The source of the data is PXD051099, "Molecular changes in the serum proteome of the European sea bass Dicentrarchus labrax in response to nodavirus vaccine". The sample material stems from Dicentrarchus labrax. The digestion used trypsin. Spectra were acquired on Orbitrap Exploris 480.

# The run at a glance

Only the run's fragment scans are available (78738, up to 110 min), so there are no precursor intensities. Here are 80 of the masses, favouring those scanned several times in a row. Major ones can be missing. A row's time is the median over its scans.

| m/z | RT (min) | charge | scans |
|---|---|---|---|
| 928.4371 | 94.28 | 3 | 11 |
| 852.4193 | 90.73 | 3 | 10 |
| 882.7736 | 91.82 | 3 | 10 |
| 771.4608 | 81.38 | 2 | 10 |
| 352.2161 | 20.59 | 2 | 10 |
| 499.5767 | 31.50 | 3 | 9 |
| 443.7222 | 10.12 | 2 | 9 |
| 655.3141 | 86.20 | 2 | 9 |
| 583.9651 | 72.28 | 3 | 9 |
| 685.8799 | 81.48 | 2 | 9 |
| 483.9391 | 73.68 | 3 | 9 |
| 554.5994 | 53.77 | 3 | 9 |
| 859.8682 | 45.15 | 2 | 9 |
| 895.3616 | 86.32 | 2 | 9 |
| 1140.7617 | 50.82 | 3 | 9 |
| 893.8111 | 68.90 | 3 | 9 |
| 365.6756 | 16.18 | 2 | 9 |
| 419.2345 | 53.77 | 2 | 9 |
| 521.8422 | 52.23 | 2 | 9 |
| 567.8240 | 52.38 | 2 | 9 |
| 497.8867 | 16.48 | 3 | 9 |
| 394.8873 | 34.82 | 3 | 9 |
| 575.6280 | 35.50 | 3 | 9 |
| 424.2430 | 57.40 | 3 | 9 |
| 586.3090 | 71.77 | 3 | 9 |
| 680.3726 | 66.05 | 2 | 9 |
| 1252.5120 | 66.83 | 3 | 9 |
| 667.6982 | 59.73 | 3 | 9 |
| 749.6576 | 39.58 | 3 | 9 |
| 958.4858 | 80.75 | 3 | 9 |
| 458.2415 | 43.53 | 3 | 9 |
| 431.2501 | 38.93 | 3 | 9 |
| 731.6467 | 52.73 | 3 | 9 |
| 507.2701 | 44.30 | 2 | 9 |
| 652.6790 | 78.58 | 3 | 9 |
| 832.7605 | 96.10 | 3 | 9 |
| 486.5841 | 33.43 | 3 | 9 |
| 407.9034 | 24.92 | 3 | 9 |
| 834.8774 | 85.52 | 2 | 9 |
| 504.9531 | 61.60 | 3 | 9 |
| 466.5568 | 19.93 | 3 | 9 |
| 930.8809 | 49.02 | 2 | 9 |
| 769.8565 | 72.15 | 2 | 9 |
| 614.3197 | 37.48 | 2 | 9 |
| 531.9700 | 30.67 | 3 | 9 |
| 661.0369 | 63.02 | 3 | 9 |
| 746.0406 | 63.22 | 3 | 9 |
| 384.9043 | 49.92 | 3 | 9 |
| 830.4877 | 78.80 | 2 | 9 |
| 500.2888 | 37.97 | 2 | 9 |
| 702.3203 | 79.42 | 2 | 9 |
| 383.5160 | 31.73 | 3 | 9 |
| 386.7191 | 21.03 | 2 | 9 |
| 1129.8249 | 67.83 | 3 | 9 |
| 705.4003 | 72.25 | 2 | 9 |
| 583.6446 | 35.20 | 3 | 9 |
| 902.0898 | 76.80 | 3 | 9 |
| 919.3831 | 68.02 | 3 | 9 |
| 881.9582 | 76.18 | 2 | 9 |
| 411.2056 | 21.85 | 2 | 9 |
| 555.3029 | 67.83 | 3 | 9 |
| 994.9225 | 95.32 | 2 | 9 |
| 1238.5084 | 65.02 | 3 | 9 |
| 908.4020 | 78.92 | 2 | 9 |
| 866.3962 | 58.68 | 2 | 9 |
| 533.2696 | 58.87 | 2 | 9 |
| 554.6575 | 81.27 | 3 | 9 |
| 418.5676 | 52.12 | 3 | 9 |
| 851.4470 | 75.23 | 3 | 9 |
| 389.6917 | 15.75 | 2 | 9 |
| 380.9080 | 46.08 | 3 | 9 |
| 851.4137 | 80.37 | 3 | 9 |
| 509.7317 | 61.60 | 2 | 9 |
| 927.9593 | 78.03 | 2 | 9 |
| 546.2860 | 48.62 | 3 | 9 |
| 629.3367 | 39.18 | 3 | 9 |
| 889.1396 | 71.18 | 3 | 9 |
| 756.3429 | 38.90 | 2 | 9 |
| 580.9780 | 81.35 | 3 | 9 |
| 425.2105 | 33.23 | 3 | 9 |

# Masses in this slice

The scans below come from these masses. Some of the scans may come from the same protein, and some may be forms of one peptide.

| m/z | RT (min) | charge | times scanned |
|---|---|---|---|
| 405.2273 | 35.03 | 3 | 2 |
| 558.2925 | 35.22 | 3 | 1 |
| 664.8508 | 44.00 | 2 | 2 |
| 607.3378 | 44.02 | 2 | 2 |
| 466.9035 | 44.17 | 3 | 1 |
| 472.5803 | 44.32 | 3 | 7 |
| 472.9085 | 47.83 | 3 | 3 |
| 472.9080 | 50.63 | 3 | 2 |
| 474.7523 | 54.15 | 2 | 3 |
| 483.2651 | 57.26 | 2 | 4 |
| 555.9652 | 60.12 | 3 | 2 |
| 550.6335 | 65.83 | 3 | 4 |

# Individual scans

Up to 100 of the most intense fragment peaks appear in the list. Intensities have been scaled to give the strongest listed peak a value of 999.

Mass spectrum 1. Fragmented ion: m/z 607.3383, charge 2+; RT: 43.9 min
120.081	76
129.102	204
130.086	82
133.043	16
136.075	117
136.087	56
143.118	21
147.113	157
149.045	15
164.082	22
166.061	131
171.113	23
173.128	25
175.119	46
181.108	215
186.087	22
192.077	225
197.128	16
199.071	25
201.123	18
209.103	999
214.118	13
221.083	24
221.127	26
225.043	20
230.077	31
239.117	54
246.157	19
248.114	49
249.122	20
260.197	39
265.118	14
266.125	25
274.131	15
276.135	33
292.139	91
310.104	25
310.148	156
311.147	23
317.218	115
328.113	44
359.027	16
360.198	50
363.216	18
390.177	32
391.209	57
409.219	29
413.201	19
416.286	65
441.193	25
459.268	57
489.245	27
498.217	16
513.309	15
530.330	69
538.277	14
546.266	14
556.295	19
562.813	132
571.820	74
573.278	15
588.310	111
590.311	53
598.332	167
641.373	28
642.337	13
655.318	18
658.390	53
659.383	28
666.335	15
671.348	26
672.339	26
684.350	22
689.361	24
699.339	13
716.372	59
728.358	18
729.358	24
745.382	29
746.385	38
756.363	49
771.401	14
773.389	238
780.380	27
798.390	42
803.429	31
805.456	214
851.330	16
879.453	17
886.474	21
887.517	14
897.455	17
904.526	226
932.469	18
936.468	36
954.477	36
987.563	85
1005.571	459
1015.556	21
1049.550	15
First choice: AHTVFQNVGLK
Conf.: confident, 99%
Protein: Alpha-2-macroglobulin (LOC127362165, A0A8P4G730)
Interpreted peaks:
ion	m/z
y1	147.113
y2	260.197
y3	317.218
y4	416.286
y5	530.330
y6	658.390
y7	805.456
y8	904.526
y9	1005.571
y10++	571.820
b2	209.103
b3	310.148
b4	409.219
b6	684.350
b7	798.390
b8	897.455
b9	954.477
y1-H2O	129.102
y1-NH3	130.086
y9-H2O	987.563
y10-H2O++	562.813
b3-H2O	292.139
b4-H2O	391.209
b5-H2O	538.277
b6-H2O	666.335
b7-H2O	780.380
b8-H2O	879.453
b9-H2O	936.468
b10-H2O	1049.550
a2	181.108
precursor-H2O++	598.332
int GL-CO	143.118
int GL	171.113
int TV-CO	173.128
int TV	201.123
int NV	214.118
int FQ	276.135
int FQN	390.177
int VFQN	489.245
immonium F	120.081

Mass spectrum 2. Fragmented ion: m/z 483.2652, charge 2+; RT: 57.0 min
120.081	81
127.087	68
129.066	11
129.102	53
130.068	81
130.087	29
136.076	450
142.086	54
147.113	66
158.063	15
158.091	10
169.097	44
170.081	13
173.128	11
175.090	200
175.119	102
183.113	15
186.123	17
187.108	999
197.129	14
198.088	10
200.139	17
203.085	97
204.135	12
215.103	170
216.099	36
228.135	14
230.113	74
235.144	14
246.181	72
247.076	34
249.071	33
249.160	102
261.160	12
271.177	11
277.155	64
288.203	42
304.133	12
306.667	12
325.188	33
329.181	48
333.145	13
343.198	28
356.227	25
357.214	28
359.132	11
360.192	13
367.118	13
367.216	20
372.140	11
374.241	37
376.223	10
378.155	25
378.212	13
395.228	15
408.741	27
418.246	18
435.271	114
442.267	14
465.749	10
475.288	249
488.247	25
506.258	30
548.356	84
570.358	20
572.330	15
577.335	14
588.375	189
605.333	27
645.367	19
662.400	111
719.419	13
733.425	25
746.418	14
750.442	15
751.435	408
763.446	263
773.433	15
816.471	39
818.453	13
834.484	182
First choice: MATNLFIR
Conf.: confident, 99%
Protein: Alpha-2-macroglobulin (LOC127362165, A0A8P4G730)
Interpreted peaks:
ion	m/z
y1	175.119
y2	288.203
y3	435.271
y4	548.356
y5	662.400
y6	763.446
y7	834.484
b2	203.085
b3	304.133
y1-NH3	158.091
y2-NH3	271.177
y3-NH3	418.246
y5-NH3	645.367
y6-NH3	746.418
y7-H2O	816.471
y7-H2O++	408.741
a2	175.090
int TNL	329.181
int LFI	374.241
immonium F	120.081

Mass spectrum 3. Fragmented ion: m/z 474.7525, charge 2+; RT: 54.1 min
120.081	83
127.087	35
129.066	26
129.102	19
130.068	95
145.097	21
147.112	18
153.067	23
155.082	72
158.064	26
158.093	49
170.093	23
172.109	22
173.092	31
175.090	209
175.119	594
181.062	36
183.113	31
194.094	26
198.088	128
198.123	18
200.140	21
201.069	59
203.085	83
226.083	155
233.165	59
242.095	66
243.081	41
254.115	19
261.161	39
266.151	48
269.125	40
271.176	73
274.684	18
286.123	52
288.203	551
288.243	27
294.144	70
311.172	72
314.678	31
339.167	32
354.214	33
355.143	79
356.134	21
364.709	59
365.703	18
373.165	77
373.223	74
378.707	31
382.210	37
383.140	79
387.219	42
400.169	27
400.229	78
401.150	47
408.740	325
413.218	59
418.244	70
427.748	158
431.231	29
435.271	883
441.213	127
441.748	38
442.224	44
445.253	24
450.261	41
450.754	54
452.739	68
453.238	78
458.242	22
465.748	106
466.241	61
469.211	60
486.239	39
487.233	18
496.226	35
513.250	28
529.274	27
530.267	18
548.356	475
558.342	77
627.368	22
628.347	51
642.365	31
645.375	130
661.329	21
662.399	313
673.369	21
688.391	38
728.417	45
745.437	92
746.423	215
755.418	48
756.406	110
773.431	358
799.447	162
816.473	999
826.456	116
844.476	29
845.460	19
Relative to scan 2, the neutral mass is about 17.03 Da lighter. The peaks in common include scan 2's b2, y1, y2, y3 and y4. Shifted by that mass: that scan's y5 to 645.375, y6 to 746.423.
First choice: MATN(-17.03)LFIR
Conf.: likely, 75%
Protein: Alpha-2-macroglobulin (LOC127362165, A0A8P4G730), if the peptide is right
Interpreted peaks:
ion	m/z
y1	175.119
y2	288.203
y3	435.271
y4	548.356
y4++	274.684
y5	645.375
y6	746.423
b2	203.085
b4	401.150
y1-NH3	158.093
y2-NH3	271.176
y3-NH3	418.244
y5-NH3	628.347
y5-NH3++	314.678
y6-H2O	728.417
y6-H2O++	364.709
y7-H2O	799.447
y7-H2O++	400.229
b3-H2O	286.123
b4-H2O	383.140
b5-H2O	496.226
a2	175.090
precursor-H2O++	465.748
precursor-NH3++	466.241
int AT-CO	145.097
int AT-H2O	155.082
int AT	173.092
int LF-CO	233.165
int LF	261.161
immonium F	120.081

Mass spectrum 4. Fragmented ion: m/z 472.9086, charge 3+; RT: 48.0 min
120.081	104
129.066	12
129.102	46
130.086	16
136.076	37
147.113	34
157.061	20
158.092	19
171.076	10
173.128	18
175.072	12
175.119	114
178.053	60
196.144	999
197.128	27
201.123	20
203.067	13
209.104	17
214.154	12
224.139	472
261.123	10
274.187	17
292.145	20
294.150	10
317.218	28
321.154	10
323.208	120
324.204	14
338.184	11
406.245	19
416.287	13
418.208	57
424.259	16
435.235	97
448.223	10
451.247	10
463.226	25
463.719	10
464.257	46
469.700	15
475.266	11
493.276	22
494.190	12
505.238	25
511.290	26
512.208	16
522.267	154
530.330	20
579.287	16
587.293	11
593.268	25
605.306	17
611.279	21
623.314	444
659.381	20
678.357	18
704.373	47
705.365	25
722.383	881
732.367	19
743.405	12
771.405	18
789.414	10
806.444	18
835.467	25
Against scan 1, the neutral mass is about 203.04 Da heavier. Recurring here: that scan's y1, y3, y4 and y5.
First choice: SDAHTVFQ(+0.98)NVGLK
Conf.: likely, 80%
Next best: SDAHTVFQN(+0.98)VGLK (unlikely, 10%)
Too few site-determining ions to place the modification firmly.
Protein: Alpha-2-macroglobulin (LOC127362165, A0A8P4G730)
Interpreted peaks for the leading candidate:
ion	m/z
y1	147.113
y3	317.218
y4	416.287
y5	530.330
y7	806.444
b2	203.067
b5	512.208
b6	611.279
y1-H2O	129.102
y1-NH3	130.086
y7-NH3	789.414
b6-H2O	593.268
a2	175.072
immonium F	120.081

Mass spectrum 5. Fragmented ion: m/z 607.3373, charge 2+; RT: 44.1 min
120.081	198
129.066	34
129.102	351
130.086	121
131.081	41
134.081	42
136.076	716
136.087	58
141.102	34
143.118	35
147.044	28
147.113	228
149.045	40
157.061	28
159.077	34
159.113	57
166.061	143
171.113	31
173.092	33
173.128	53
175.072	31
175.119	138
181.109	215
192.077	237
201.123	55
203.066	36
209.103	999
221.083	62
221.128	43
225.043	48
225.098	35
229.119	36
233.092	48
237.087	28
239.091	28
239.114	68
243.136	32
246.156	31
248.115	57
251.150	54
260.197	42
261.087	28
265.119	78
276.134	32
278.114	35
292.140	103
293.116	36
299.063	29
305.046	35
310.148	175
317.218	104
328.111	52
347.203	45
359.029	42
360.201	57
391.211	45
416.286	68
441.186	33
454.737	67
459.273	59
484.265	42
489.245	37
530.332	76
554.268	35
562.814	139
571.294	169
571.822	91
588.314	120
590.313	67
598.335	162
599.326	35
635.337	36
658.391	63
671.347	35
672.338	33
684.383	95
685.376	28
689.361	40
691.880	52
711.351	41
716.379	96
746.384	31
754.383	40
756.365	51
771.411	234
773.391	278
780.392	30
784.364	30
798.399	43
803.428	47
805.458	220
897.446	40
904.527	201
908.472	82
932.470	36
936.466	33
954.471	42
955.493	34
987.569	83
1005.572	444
The same precursor as scan 1 and at about the same time. Recurring here: scan 1's y3, y4, y5, y6, y7, y8, y9 and y10++.
First choice: AHTVFQNVGLK
Conf.: confident, 99%
Protein: Alpha-2-macroglobulin (LOC127362165, A0A8P4G730)
Interpreted peaks:
ion	m/z
y1	147.113
y2	260.197
y3	317.218
y4	416.286
y5	530.332
y6	658.391
y7	805.458
y8	904.527
y9	1005.572
y10++	571.822
b2	209.103
b3	310.148
b7	798.399
b8	897.446
b9	954.471
y1-H2O	129.102
y1-NH3	130.086
y9-H2O	987.569
y10-H2O++	562.814
b3-H2O	292.140
b4-H2O	391.211
b9-H2O	936.466
a2	181.109
precursor-H2O++	598.335
int GL-CO	143.118
int GL	171.113
int TV-CO	173.128
int TV	201.123
int HT	239.114
int FQ	276.134
int VFQN	489.245
immonium F	120.081

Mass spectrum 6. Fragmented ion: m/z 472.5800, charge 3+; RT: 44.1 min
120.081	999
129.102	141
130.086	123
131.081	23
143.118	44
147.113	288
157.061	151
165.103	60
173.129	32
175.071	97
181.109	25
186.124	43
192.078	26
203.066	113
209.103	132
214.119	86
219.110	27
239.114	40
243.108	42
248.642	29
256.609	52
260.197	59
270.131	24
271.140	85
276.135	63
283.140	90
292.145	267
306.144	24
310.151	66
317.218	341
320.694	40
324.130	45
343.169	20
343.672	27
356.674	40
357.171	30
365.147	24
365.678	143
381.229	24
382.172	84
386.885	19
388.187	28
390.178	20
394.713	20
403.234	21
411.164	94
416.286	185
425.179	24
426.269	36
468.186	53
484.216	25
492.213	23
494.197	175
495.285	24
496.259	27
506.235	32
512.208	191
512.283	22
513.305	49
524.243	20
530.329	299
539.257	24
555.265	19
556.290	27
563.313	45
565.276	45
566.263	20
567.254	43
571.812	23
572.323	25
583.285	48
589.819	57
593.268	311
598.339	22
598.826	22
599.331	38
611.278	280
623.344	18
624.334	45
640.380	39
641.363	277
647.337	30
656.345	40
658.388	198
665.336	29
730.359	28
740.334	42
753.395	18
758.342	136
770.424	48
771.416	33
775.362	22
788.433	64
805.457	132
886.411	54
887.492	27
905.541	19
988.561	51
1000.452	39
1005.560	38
Compared with scan 1, this peptide measures about 202.06 Da heavier. The peaks in common include scan 1's y2, y3, y4, y5, y6, y7, y9 and y10++. Moved by the same mass: that scan's b2 to 411.164 (b4 here), b3 to 512.208 (b5 here), b4 to 611.278 (b6 here), b6 to 886.411 (b8 here), b7 to 1000.452 (b9 here).
First choice: SDAHTVFQNVGLK
Conf.: confident, 99%
Protein: Alpha-2-macroglobulin (LOC127362165, A0A8P4G730)
Interpreted peaks:
ion	m/z
y1	147.113
y2	260.197
y3	317.218
y4	416.286
y5	530.329
y6	658.388
y7	805.457
y7++	403.234
y9	1005.560
y10++	571.812
b2	203.066
b4	411.164
b5	512.208
b5++	256.609
b6	611.278
b6++	306.144
b7	758.342
b8	886.411
b9	1000.452
y1-H2O	129.102
y1-NH3	130.086
y5-NH3	513.305
y6-NH3	641.363
y7-NH3	788.433
y7-NH3++	394.713
y8-NH3	887.492
y10-NH3++	563.313
y11-H2O++	598.339
y11-NH3++	598.826
y12-NH3++	656.345
b5-H2O	494.197
b6-H2O	593.268
b7-H2O	740.334
b9-NH3++	492.213
a2	175.071
a5	484.216
a6	583.285
int AH-CO	181.109
int NV-CO	186.124
int AH	209.103
int NV	214.119
int HT	239.114
int QN	243.108
int NVG	271.140
int FQ	276.135
int AHT	310.151
int DAH	324.130
int FQN	390.178
int DAHT	425.179
immonium F	120.081

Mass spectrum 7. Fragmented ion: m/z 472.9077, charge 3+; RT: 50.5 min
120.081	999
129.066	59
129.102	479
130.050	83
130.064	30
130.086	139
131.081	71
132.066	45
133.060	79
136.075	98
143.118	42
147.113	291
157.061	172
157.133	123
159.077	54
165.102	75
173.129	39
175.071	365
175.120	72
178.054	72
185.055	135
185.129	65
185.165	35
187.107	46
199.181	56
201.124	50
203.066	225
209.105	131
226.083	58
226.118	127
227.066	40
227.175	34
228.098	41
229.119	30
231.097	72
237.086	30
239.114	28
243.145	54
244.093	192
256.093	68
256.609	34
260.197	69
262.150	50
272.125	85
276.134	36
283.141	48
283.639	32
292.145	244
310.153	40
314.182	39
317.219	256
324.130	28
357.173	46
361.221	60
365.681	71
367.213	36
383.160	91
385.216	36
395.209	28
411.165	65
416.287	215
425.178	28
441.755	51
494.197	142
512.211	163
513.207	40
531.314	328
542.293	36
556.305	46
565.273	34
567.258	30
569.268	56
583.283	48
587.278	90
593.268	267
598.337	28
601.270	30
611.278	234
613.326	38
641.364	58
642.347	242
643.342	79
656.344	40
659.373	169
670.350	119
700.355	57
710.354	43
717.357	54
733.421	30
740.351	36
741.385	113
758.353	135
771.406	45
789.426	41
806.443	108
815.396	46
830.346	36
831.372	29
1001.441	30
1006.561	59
Compared with scan 6, this peptide measures about 0.98 Da heavier. Recurring here: scan 6's b5, b5++, b6, b7, y1, y2, y3 and y4. Moved by the same mass: scan 6's b9 to 1001.441, y5 to 531.314, y6 to 659.373, y7 to 806.443, y9 to 1006.561.
First choice: SDAHTVFQN(+0.98)VGLK
Conf.: confident, 99%
Protein: Alpha-2-macroglobulin (LOC127362165, A0A8P4G730)
Interpreted peaks:
ion	m/z
y1	147.113
y2	260.197
y3	317.219
y4	416.287
y5	531.314
y6	659.373
y7	806.443
y9	1006.561
b2	203.066
b4	411.165
b5	512.211
b5++	256.609
b6	611.278
b7	758.353
b9	1001.441
y1-H2O	129.102
y1-NH3	130.086
y6-NH3	642.347
y7-NH3++	395.209
y12-H2O++	656.344
b2-H2O	185.055
b3-H2O	256.093
b5-H2O	494.197
b6-H2O	593.268
a2	175.071
a6	583.283
int TV-CO	173.129
int TV	201.124
int AH	209.105
int HT	239.114
int QN(+0.98)	244.093
int N(+0.98)VG	272.125
int FQ	276.134
int AHT	310.153
int DAH	324.130
int DAHT	425.178
immonium F	120.081

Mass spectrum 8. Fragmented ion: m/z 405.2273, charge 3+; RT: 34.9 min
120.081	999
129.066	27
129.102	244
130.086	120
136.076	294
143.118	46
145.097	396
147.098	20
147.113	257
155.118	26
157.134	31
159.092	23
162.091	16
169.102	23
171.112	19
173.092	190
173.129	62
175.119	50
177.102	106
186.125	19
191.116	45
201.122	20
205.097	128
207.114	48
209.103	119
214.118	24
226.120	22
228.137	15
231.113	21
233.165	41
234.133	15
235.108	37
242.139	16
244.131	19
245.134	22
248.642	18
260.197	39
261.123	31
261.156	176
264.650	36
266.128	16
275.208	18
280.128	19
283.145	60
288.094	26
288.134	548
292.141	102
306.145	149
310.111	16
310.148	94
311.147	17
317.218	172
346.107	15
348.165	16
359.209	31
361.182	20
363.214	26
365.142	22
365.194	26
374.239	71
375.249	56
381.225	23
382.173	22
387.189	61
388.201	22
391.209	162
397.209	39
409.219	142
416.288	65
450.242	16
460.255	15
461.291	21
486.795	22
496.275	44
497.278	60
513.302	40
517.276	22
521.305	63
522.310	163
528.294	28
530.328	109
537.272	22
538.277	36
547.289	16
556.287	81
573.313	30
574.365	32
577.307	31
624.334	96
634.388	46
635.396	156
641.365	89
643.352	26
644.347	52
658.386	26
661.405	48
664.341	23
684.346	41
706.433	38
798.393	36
The same neutral mass as scan 5, at another charge, but 9 min earlier. Recurring here: that scan's b3, b7, y1, y2, y3, y4, y5 and y6.
First choice: AHTVFQNVGLK
Conf.: confident, 99%
Protein: Alpha-2-macroglobulin (LOC127362165, A0A8P4G730)
Interpreted peaks:
ion	m/z
y1	147.113
y2	260.197
y3	317.218
y4	416.288
y5	530.328
y6	658.386
b2	209.103
b3	310.148
b4	409.219
b5	556.287
b6	684.346
b7	798.393
y1-H2O	129.102
y1-NH3	130.086
y5-NH3	513.302
y6-NH3	641.365
b3-H2O	292.141
b4-H2O	391.209
b5-H2O	538.277
a4	381.225
a5	528.294
immonium F	120.081

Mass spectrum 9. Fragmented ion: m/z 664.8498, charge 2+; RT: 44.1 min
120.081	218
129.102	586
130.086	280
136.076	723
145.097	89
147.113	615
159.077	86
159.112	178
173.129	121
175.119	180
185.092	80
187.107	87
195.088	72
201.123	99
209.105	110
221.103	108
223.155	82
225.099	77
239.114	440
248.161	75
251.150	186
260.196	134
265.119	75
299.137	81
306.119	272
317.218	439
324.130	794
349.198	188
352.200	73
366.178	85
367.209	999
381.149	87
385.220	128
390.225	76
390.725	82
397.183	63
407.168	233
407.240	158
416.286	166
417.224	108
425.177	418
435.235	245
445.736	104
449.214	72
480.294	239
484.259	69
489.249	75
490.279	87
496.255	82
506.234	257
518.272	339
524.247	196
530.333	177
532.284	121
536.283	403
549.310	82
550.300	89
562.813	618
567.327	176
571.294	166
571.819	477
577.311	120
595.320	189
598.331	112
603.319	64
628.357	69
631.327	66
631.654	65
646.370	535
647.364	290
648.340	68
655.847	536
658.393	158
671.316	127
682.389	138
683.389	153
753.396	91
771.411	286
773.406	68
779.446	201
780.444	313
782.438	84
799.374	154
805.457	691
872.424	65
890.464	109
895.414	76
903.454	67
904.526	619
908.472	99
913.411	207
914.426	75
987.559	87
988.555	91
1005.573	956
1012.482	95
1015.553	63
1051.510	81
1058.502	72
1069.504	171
Relative to scan 6, this peptide measures about 87.03 Da lighter. Shared peaks include scan 6's y2, y3, y4, y5, y6, y7, y9 and y10++. Shifted by that mass: scan 6's b4 to 324.130 (b3 here), b5 to 425.177 (b4 here), b6 to 524.247 (b5 here), b7 to 671.316 (b6 here), b8 to 799.374 (b7 here).
First choice: DAHTVFQNVGLK
Conf.: confident, 99%
Protein: Alpha-2-macroglobulin (LOC127362165, A0A8P4G730)
Interpreted peaks:
ion	m/z
y1	147.113
y2	260.196
y3	317.218
y4	416.286
y5	530.333
y6	658.393
y7	805.457
y8	904.526
y9	1005.573
y10++	571.819
b3	324.130
b4	425.177
b5	524.247
b6	671.316
b7	799.374
b8	913.411
b9	1012.482
b10	1069.504
y1-H2O	129.102
y1-NH3	130.086
y9-H2O	987.559
y9-NH3	988.555
y10-H2O++	562.813
y11-H2O++	598.331
b3-H2O	306.119
b4-H2O	407.168
b5-H2O	506.234
b8-H2O	895.414
a2	159.077
a4	397.183
a5	496.255
precursor-H2O++	655.847
int TV-CO	173.129
int TV	201.123
int AH	209.105
int HT-H2O	221.103
int HT	239.114
immonium F	120.081

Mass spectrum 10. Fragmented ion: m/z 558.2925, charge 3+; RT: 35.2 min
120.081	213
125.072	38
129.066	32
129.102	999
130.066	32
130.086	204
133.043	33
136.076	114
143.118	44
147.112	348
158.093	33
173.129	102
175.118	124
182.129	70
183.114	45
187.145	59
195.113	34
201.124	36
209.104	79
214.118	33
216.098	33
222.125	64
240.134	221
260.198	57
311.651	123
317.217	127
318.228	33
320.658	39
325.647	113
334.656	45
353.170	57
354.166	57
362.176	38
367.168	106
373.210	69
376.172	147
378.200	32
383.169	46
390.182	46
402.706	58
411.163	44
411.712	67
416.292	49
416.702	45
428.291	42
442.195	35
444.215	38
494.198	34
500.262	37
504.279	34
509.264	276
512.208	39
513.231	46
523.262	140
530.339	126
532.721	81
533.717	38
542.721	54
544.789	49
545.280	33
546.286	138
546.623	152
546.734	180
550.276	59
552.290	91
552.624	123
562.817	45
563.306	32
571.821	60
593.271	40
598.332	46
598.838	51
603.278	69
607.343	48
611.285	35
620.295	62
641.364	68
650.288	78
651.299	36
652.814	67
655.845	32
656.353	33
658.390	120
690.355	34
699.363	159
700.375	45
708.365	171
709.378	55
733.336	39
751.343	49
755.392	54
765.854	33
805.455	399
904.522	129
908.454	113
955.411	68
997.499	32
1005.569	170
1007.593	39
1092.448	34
Compared with scan 6, the neutral mass is about 257.14 Da heavier. The peaks in common include scan 6's y2, y3, y4, y5, y6, y7, y9 and y10++.
First choice: EKSDAHTVFQNVGLK
Conf.: confident, 99%
Protein: Alpha-2-macroglobulin (LOC127362165, A0A8P4G730)
Interpreted peaks:
ion	m/z
y1	147.112
y2	260.198
y3	317.217
y4	416.292
y5	530.339
y6	658.390
y7	805.455
y8	904.522
y9	1005.569
y10++	571.821
y11++	607.343
y13++	708.365
b6++	334.656
y1-H2O	129.102
y1-NH3	130.086
y6-NH3	641.364
y10-H2O++	562.817
y10-NH3++	563.306
y11-H2O++	598.332
y12-H2O++	655.845
y13-H2O++	699.363
b2-H2O	240.134
b4-H2O	442.195
b5-H2O	513.231
b6-H2O	650.288
b6-H2O++	325.647
b7-H2O	751.343
b7-H2O++	376.172
b11-H2O++	620.295
precursor-H2O+++	552.290
precursor-NH3+++	552.624
int TV-CO	173.129
int TV-H2O	183.114
int TV	201.124
int AH	209.104
int NV	214.118
int SDAH	411.163
immonium F	120.081
y11-H2O++ isotope	598.838

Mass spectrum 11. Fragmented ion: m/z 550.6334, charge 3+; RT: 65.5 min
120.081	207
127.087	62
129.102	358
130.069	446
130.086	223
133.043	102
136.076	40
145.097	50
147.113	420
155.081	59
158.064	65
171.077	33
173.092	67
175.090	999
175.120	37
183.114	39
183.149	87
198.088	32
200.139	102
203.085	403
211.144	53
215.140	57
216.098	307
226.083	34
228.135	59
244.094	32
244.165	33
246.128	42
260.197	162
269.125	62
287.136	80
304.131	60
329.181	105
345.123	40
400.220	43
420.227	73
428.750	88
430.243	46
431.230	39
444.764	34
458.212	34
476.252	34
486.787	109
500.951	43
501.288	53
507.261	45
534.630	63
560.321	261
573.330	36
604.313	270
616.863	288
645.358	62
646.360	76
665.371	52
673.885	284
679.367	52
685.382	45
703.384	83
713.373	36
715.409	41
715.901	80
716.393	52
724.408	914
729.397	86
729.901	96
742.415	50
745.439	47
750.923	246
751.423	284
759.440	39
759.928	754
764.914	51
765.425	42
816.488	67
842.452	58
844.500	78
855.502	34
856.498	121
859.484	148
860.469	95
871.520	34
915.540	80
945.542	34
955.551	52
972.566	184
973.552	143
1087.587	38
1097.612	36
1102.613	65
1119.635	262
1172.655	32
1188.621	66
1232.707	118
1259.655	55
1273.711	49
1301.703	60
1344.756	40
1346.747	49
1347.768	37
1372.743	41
Relative to scan 2, this peptide measures about 684.36 Da heavier. Shared peaks include that scan's b2 and b3. Moved by the same mass: scan 2's y1 to 859.484 (y7 here), y2 to 972.566 (y8 here), y3 to 1119.635 (y9 here).
First choice: MATNLFIRVPSC(+57.02)LK
Conf.: confident, 99%
Protein: Alpha-2-macroglobulin (LOC127362165, A0A8P4G730)
Interpreted peaks:
ion	m/z
y1	147.113
y2	260.197
y3	420.227
y4	507.261
y5	604.313
y6	703.384
y7	859.484
y7++	430.243
y8	972.566
y8++	486.787
y9	1119.635
y9++	560.321
y10++	616.863
y11++	673.885
y12++	724.408
y13++	759.928
b2	203.085
b3	304.131
y1-H2O	129.102
y1-NH3	130.086
y7-NH3	842.452
y9-NH3	1102.613
y11-NH3++	665.371
y12-H2O++	715.409
y12-NH3++	715.901
y13-H2O++	750.923
a2	175.090
int AT-CO	145.097
int AT-H2O	155.081
int AT	173.092
int TN-H2O	198.088
int NL-CO	200.139
int TN	216.098
int NL	228.135
int ATN-H2O	269.125
int ATN	287.136
int TNL	329.181
int PSC(+57.02)	345.123
int ATNL	400.220
int TNLF	476.252
immonium F	120.081
immonium C(cam)	133.043
y13-H2O++ isotope	751.423

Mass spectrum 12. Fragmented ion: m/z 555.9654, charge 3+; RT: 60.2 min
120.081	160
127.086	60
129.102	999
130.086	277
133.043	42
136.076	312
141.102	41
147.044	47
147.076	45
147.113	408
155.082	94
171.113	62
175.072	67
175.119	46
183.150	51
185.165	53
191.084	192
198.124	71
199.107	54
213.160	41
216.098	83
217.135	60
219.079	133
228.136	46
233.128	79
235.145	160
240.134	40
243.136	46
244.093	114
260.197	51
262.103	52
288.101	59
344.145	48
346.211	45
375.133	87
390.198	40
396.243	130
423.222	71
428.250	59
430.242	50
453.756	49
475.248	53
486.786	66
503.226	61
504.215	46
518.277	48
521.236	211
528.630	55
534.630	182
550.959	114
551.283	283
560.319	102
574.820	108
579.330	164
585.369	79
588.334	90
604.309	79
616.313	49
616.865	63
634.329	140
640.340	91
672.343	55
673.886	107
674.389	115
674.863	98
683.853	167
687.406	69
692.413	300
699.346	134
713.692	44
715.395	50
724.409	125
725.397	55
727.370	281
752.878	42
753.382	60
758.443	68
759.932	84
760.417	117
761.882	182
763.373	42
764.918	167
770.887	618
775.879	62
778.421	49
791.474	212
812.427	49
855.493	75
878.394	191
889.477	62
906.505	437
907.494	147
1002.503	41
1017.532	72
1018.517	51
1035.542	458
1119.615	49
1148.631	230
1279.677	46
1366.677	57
Relative to scan 11, this peptide measures about 16.00 Da heavier. The peaks in common include that scan's y7++, y8++, y9, y9++, y10++, y11++, y12++ and y13++. Shifted by that mass: that scan's b2 to 219.079.
First choice: M(+15.99)ATNLFIRVPSC(+57.02)LK
Conf.: confident, 99%
Protein: Alpha-2-macroglobulin (LOC127362165, A0A8P4G730)
Interpreted peaks:
ion	m/z
y1	147.113
y2	260.197
y5	604.309
y7++	430.242
y8++	486.786
y9	1119.615
y9++	560.319
y10++	616.865
y11++	673.886
y12++	724.409
y13++	759.932
b2	219.079
y1-H2O	129.102
y1-NH3	130.086
y12-H2O++	715.395
b2-CH4SO	155.082
a2	191.084
precursor-CH4SO+++	534.630
immonium F	120.081
immonium C(cam)	133.043
y11++ isotope	674.389
Another precursor seems to contribute: KSSSMLEDVLRFEK (3+, m/z 556.96): b4 390.198, y3 423.222, b5 521.236, y5 692.413, y6 791.474, b8 878.394, y7 906.505, y8 1035.542, y9 1148.631, y10 1279.677

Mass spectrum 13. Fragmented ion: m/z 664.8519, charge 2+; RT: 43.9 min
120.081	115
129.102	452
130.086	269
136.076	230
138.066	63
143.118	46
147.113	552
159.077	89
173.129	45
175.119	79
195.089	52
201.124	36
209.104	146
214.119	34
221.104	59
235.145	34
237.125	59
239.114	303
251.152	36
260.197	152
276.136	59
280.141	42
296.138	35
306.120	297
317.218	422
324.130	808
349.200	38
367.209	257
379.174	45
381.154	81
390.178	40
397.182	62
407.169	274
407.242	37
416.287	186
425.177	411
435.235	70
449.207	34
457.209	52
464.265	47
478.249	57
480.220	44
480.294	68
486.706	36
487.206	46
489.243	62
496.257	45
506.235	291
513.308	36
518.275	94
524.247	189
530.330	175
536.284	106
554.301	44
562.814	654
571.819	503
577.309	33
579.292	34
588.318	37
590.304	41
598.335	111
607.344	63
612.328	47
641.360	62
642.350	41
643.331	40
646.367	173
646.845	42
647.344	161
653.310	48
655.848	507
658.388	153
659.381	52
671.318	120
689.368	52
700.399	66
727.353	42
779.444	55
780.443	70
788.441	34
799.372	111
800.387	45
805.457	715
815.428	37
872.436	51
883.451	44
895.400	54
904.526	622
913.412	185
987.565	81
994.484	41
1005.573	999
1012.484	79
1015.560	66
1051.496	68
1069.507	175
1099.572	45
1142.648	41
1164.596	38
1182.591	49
Same precursor as scan 9 and at about the same time. The peaks in common include scan 9's y3, y4, y5, y6, y7, y8, y9 and y10++.
First choice: DAHTVFQNVGLK
Conf.: confident, 99%
Protein: Alpha-2-macroglobulin (LOC127362165, A0A8P4G730)
Interpreted peaks:
ion	m/z
y1	147.113
y2	260.197
y3	317.218
y4	416.287
y5	530.330
y6	658.388
y7	805.457
y8	904.526
y9	1005.573
y10++	571.819
y11++	607.344
b3	324.130
b4	425.177
b5	524.247
b6	671.318
b7	799.372
b8	913.412
b8++	457.209
b9	1012.484
b10	1069.507
b11	1182.591
y1-H2O	129.102
y1-NH3	130.086
y5-NH3	513.308
y6-NH3	641.360
y9-H2O	987.565
y10-H2O++	562.814
y11-H2O++	598.335
b3-H2O	306.120
b4-H2O	407.169
b5-H2O	506.235
b6-H2O	653.310
b8-H2O	895.400
b9-H2O	994.484
b10-H2O	1051.496
a2	159.077
a3	296.138
a4	397.182
precursor-H2O++	655.848
int TV-CO	173.129
int TV	201.124
int AH	209.104
int NV	214.119
int HT-H2O	221.104
int HT	239.114
int FQ	276.136
int FQN	390.178
int VFQN	489.243
immonium F	120.081

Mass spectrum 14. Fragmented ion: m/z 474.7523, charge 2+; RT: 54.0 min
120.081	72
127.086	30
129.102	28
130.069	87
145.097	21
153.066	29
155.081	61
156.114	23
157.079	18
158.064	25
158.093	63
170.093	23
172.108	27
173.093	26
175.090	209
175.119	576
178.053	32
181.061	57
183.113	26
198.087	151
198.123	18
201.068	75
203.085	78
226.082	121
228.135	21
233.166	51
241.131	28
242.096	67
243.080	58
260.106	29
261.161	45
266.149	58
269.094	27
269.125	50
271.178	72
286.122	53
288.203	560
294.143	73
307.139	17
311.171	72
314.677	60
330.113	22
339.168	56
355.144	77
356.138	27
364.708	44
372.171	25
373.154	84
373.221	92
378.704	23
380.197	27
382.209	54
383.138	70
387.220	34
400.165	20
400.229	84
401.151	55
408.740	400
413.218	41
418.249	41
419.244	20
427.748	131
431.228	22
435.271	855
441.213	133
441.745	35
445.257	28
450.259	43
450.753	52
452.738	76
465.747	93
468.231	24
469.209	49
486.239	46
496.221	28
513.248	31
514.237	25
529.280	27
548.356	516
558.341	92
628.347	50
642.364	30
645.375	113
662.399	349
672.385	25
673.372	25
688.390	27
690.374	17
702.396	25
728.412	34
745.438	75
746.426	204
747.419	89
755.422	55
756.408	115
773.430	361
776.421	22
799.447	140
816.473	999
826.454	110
Compared with scan 2, this peptide measures about 17.03 Da lighter. Shared peaks include scan 2's b2, y1, y2, y3 and y4. Moved by the same mass: that scan's y5 to 645.375, y6 to 746.426.
First choice: MATN(-17.03)LFIR
Conf.: likely, 70%
Protein: Alpha-2-macroglobulin (LOC127362165, A0A8P4G730), if the peptide is right
Interpreted peaks:
ion	m/z
y1	175.119
y2	288.203
y3	435.271
y4	548.356
y5	645.375
y6	746.426
b2	203.085
b4	401.151
b5	514.237
y1-NH3	158.093
y2-NH3	271.178
y3-NH3	418.249
y5-NH3	628.347
y5-NH3++	314.677
y6-H2O	728.412
y6-H2O++	364.708
y7-H2O	799.447
y7-H2O++	400.229
b3-H2O	286.122
b4-H2O	383.138
b5-H2O	496.221
a2	175.090
a4	373.154
a5	486.239
precursor-H2O++	465.747
int AT-CO	145.097
int AT-H2O	155.081
int AT	173.093
int LF-CO	233.166
int LF	261.161
immonium F	120.081

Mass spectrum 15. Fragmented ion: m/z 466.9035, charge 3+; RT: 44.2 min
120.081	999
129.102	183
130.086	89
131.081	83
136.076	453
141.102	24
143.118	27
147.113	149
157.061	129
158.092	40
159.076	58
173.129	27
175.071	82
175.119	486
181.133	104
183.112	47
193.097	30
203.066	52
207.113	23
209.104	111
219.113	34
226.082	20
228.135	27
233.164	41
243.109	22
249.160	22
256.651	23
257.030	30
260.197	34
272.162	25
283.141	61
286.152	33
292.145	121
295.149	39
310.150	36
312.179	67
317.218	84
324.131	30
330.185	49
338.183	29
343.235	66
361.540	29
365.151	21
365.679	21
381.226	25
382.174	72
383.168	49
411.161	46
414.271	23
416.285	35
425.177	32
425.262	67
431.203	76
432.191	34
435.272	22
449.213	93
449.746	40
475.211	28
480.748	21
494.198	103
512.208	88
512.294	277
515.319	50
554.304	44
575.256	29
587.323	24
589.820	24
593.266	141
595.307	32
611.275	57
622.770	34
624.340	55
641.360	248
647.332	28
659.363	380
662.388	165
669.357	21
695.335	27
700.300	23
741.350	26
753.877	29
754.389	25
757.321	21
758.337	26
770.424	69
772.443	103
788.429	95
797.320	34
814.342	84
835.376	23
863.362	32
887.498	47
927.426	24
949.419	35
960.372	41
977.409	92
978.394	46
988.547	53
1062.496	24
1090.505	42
First choice: SDAHTVFQN(-17.03)VGLK
Conf.: possible, 45%
Next best: SDAHTVFQ(-17.03)NVGLK (unlikely, 30%)
Too few site-determining ions to place the modification firmly.
Protein: Alpha-2-macroglobulin (LOC127362165, A0A8P4G730), if the peptide is right
Interpreted peaks for the leading candidate:
ion	m/z
y1	147.113
y2	260.197
y3	317.218
y4	416.285
y6	641.360
y7	788.429
y8	887.498
y9	988.547
b2	203.066
b4	411.161
b5	512.208
b6	611.275
y1-H2O	129.102
y1-NH3	130.086
y6-NH3	624.340
y10-H2O++	554.304
y11-H2O++	589.820
y12-H2O++	647.332
b5-H2O	494.198
b6-H2O	593.266
a2	175.071
a4	383.168
int AHT	310.150
int DAH	324.131
int HTV	338.183
int QN(-17.03)VG	382.174
int DAHT	425.177
immonium F	120.081

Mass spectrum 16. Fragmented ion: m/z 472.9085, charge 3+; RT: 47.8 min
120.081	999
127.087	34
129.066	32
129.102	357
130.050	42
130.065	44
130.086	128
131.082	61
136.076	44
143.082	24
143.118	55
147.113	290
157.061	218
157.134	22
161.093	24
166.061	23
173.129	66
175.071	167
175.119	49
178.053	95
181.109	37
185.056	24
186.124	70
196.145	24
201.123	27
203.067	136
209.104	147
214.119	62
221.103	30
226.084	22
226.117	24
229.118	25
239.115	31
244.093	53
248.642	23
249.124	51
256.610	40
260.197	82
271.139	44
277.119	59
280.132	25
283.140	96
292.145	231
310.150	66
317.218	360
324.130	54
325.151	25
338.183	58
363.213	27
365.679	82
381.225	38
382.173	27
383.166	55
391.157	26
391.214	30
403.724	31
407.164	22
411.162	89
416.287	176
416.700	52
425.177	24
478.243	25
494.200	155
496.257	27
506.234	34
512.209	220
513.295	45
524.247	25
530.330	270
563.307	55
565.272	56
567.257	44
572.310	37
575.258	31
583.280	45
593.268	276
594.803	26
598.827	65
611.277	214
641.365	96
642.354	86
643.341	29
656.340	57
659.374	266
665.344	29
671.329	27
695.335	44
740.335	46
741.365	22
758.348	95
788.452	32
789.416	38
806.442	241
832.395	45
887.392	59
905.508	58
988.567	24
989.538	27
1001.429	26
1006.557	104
The same precursor as scan 7, but 3 min earlier. A modification may sit on another residue here, which would move the fragments between the two sites. Recurring here: that scan's b9, y1, y2, y3, y4, y6, y7 and y9.
First choice: SDAHTVFQ(+0.98)NVGLK
Conf.: confident, 99%
Protein: Alpha-2-macroglobulin (LOC127362165, A0A8P4G730)
Interpreted peaks:
ion	m/z
y1	147.113
y2	260.197
y3	317.218
y4	416.287
y5	530.330
y6	659.374
y7	806.442
y7++	403.724
y8	905.508
y9	1006.557
y10++	572.310
y12++	665.344
b2	203.067
b4	411.162
b5	512.209
b5++	256.610
b6	611.277
b7	758.348
b8	887.392
b9	1001.429
y1-H2O	129.102
y1-NH3	130.086
y7-NH3	789.416
y9-NH3	989.538
y10-H2O++	563.307
y11-H2O++	598.827
y12-H2O++	656.340
b2-H2O	185.056
b5-H2O	494.200
b6-H2O	593.268
b7-H2O	740.335
a2	175.071
a4	383.166
a6	583.280
int TV-CO	173.129
int AH-CO	181.109
int NV-CO	186.124
int TV	201.123
int AH	209.104
int NV	214.119
int HT-H2O	221.103
int HT	239.115
int Q(+0.98)N	244.093
int FQ(+0.98)-CO	249.124
int NVG	271.139
int FQ(+0.98)	277.119
int AHT	310.150
int DAH	324.130
int HTV	338.183
int DAHT	425.177
immonium F	120.081

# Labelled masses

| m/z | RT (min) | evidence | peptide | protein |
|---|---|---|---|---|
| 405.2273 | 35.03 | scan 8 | AHTVFQNVGLK | Alpha-2-macroglobulin (A0A8P4G730) |
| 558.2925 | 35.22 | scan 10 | EKSDAHTVFQNVGLK | Alpha-2-macroglobulin (A0A8P4G730) |
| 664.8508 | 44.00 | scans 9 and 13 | DAHTVFQNVGLK | Alpha-2-macroglobulin (A0A8P4G730) |
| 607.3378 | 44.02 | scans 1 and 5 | AHTVFQNVGLK | Alpha-2-macroglobulin (A0A8P4G730) |
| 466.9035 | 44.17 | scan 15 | SDAHTVFQN(-17.03)VGLK (only a guess) | Alpha-2-macroglobulin (A0A8P4G730), if the peptide is right |
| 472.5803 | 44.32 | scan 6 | SDAHTVFQNVGLK | Alpha-2-macroglobulin (A0A8P4G730) |
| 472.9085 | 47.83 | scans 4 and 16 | SDAHTVFQ(+0.98)NVGLK | Alpha-2-macroglobulin (A0A8P4G730) |
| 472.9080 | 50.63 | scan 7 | SDAHTVFQN(+0.98)VGLK | Alpha-2-macroglobulin (A0A8P4G730) |
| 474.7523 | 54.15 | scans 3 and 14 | MATN(-17.03)LFIR (uncertain) | Alpha-2-macroglobulin (A0A8P4G730), if the peptide is right |
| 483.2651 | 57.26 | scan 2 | MATNLFIR | Alpha-2-macroglobulin (A0A8P4G730) |
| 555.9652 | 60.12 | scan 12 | M(+15.99)ATNLFIRVPSC(+57.02)LK | Alpha-2-macroglobulin (A0A8P4G730) |
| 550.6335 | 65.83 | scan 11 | MATNLFIRVPSC(+57.02)LK | Alpha-2-macroglobulin (A0A8P4G730) |

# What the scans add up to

- Scans 1, 2, 4, 5, 6, 7, 8, 9, 10, 11, 12, 13 and 16: 6 peptides of Alpha-2-macroglobulin (LOC127362165, A0A8P4G730). These scans cover residues 668-696 of its 1460 residues. Scans 3, 14 and 15 may belong here too.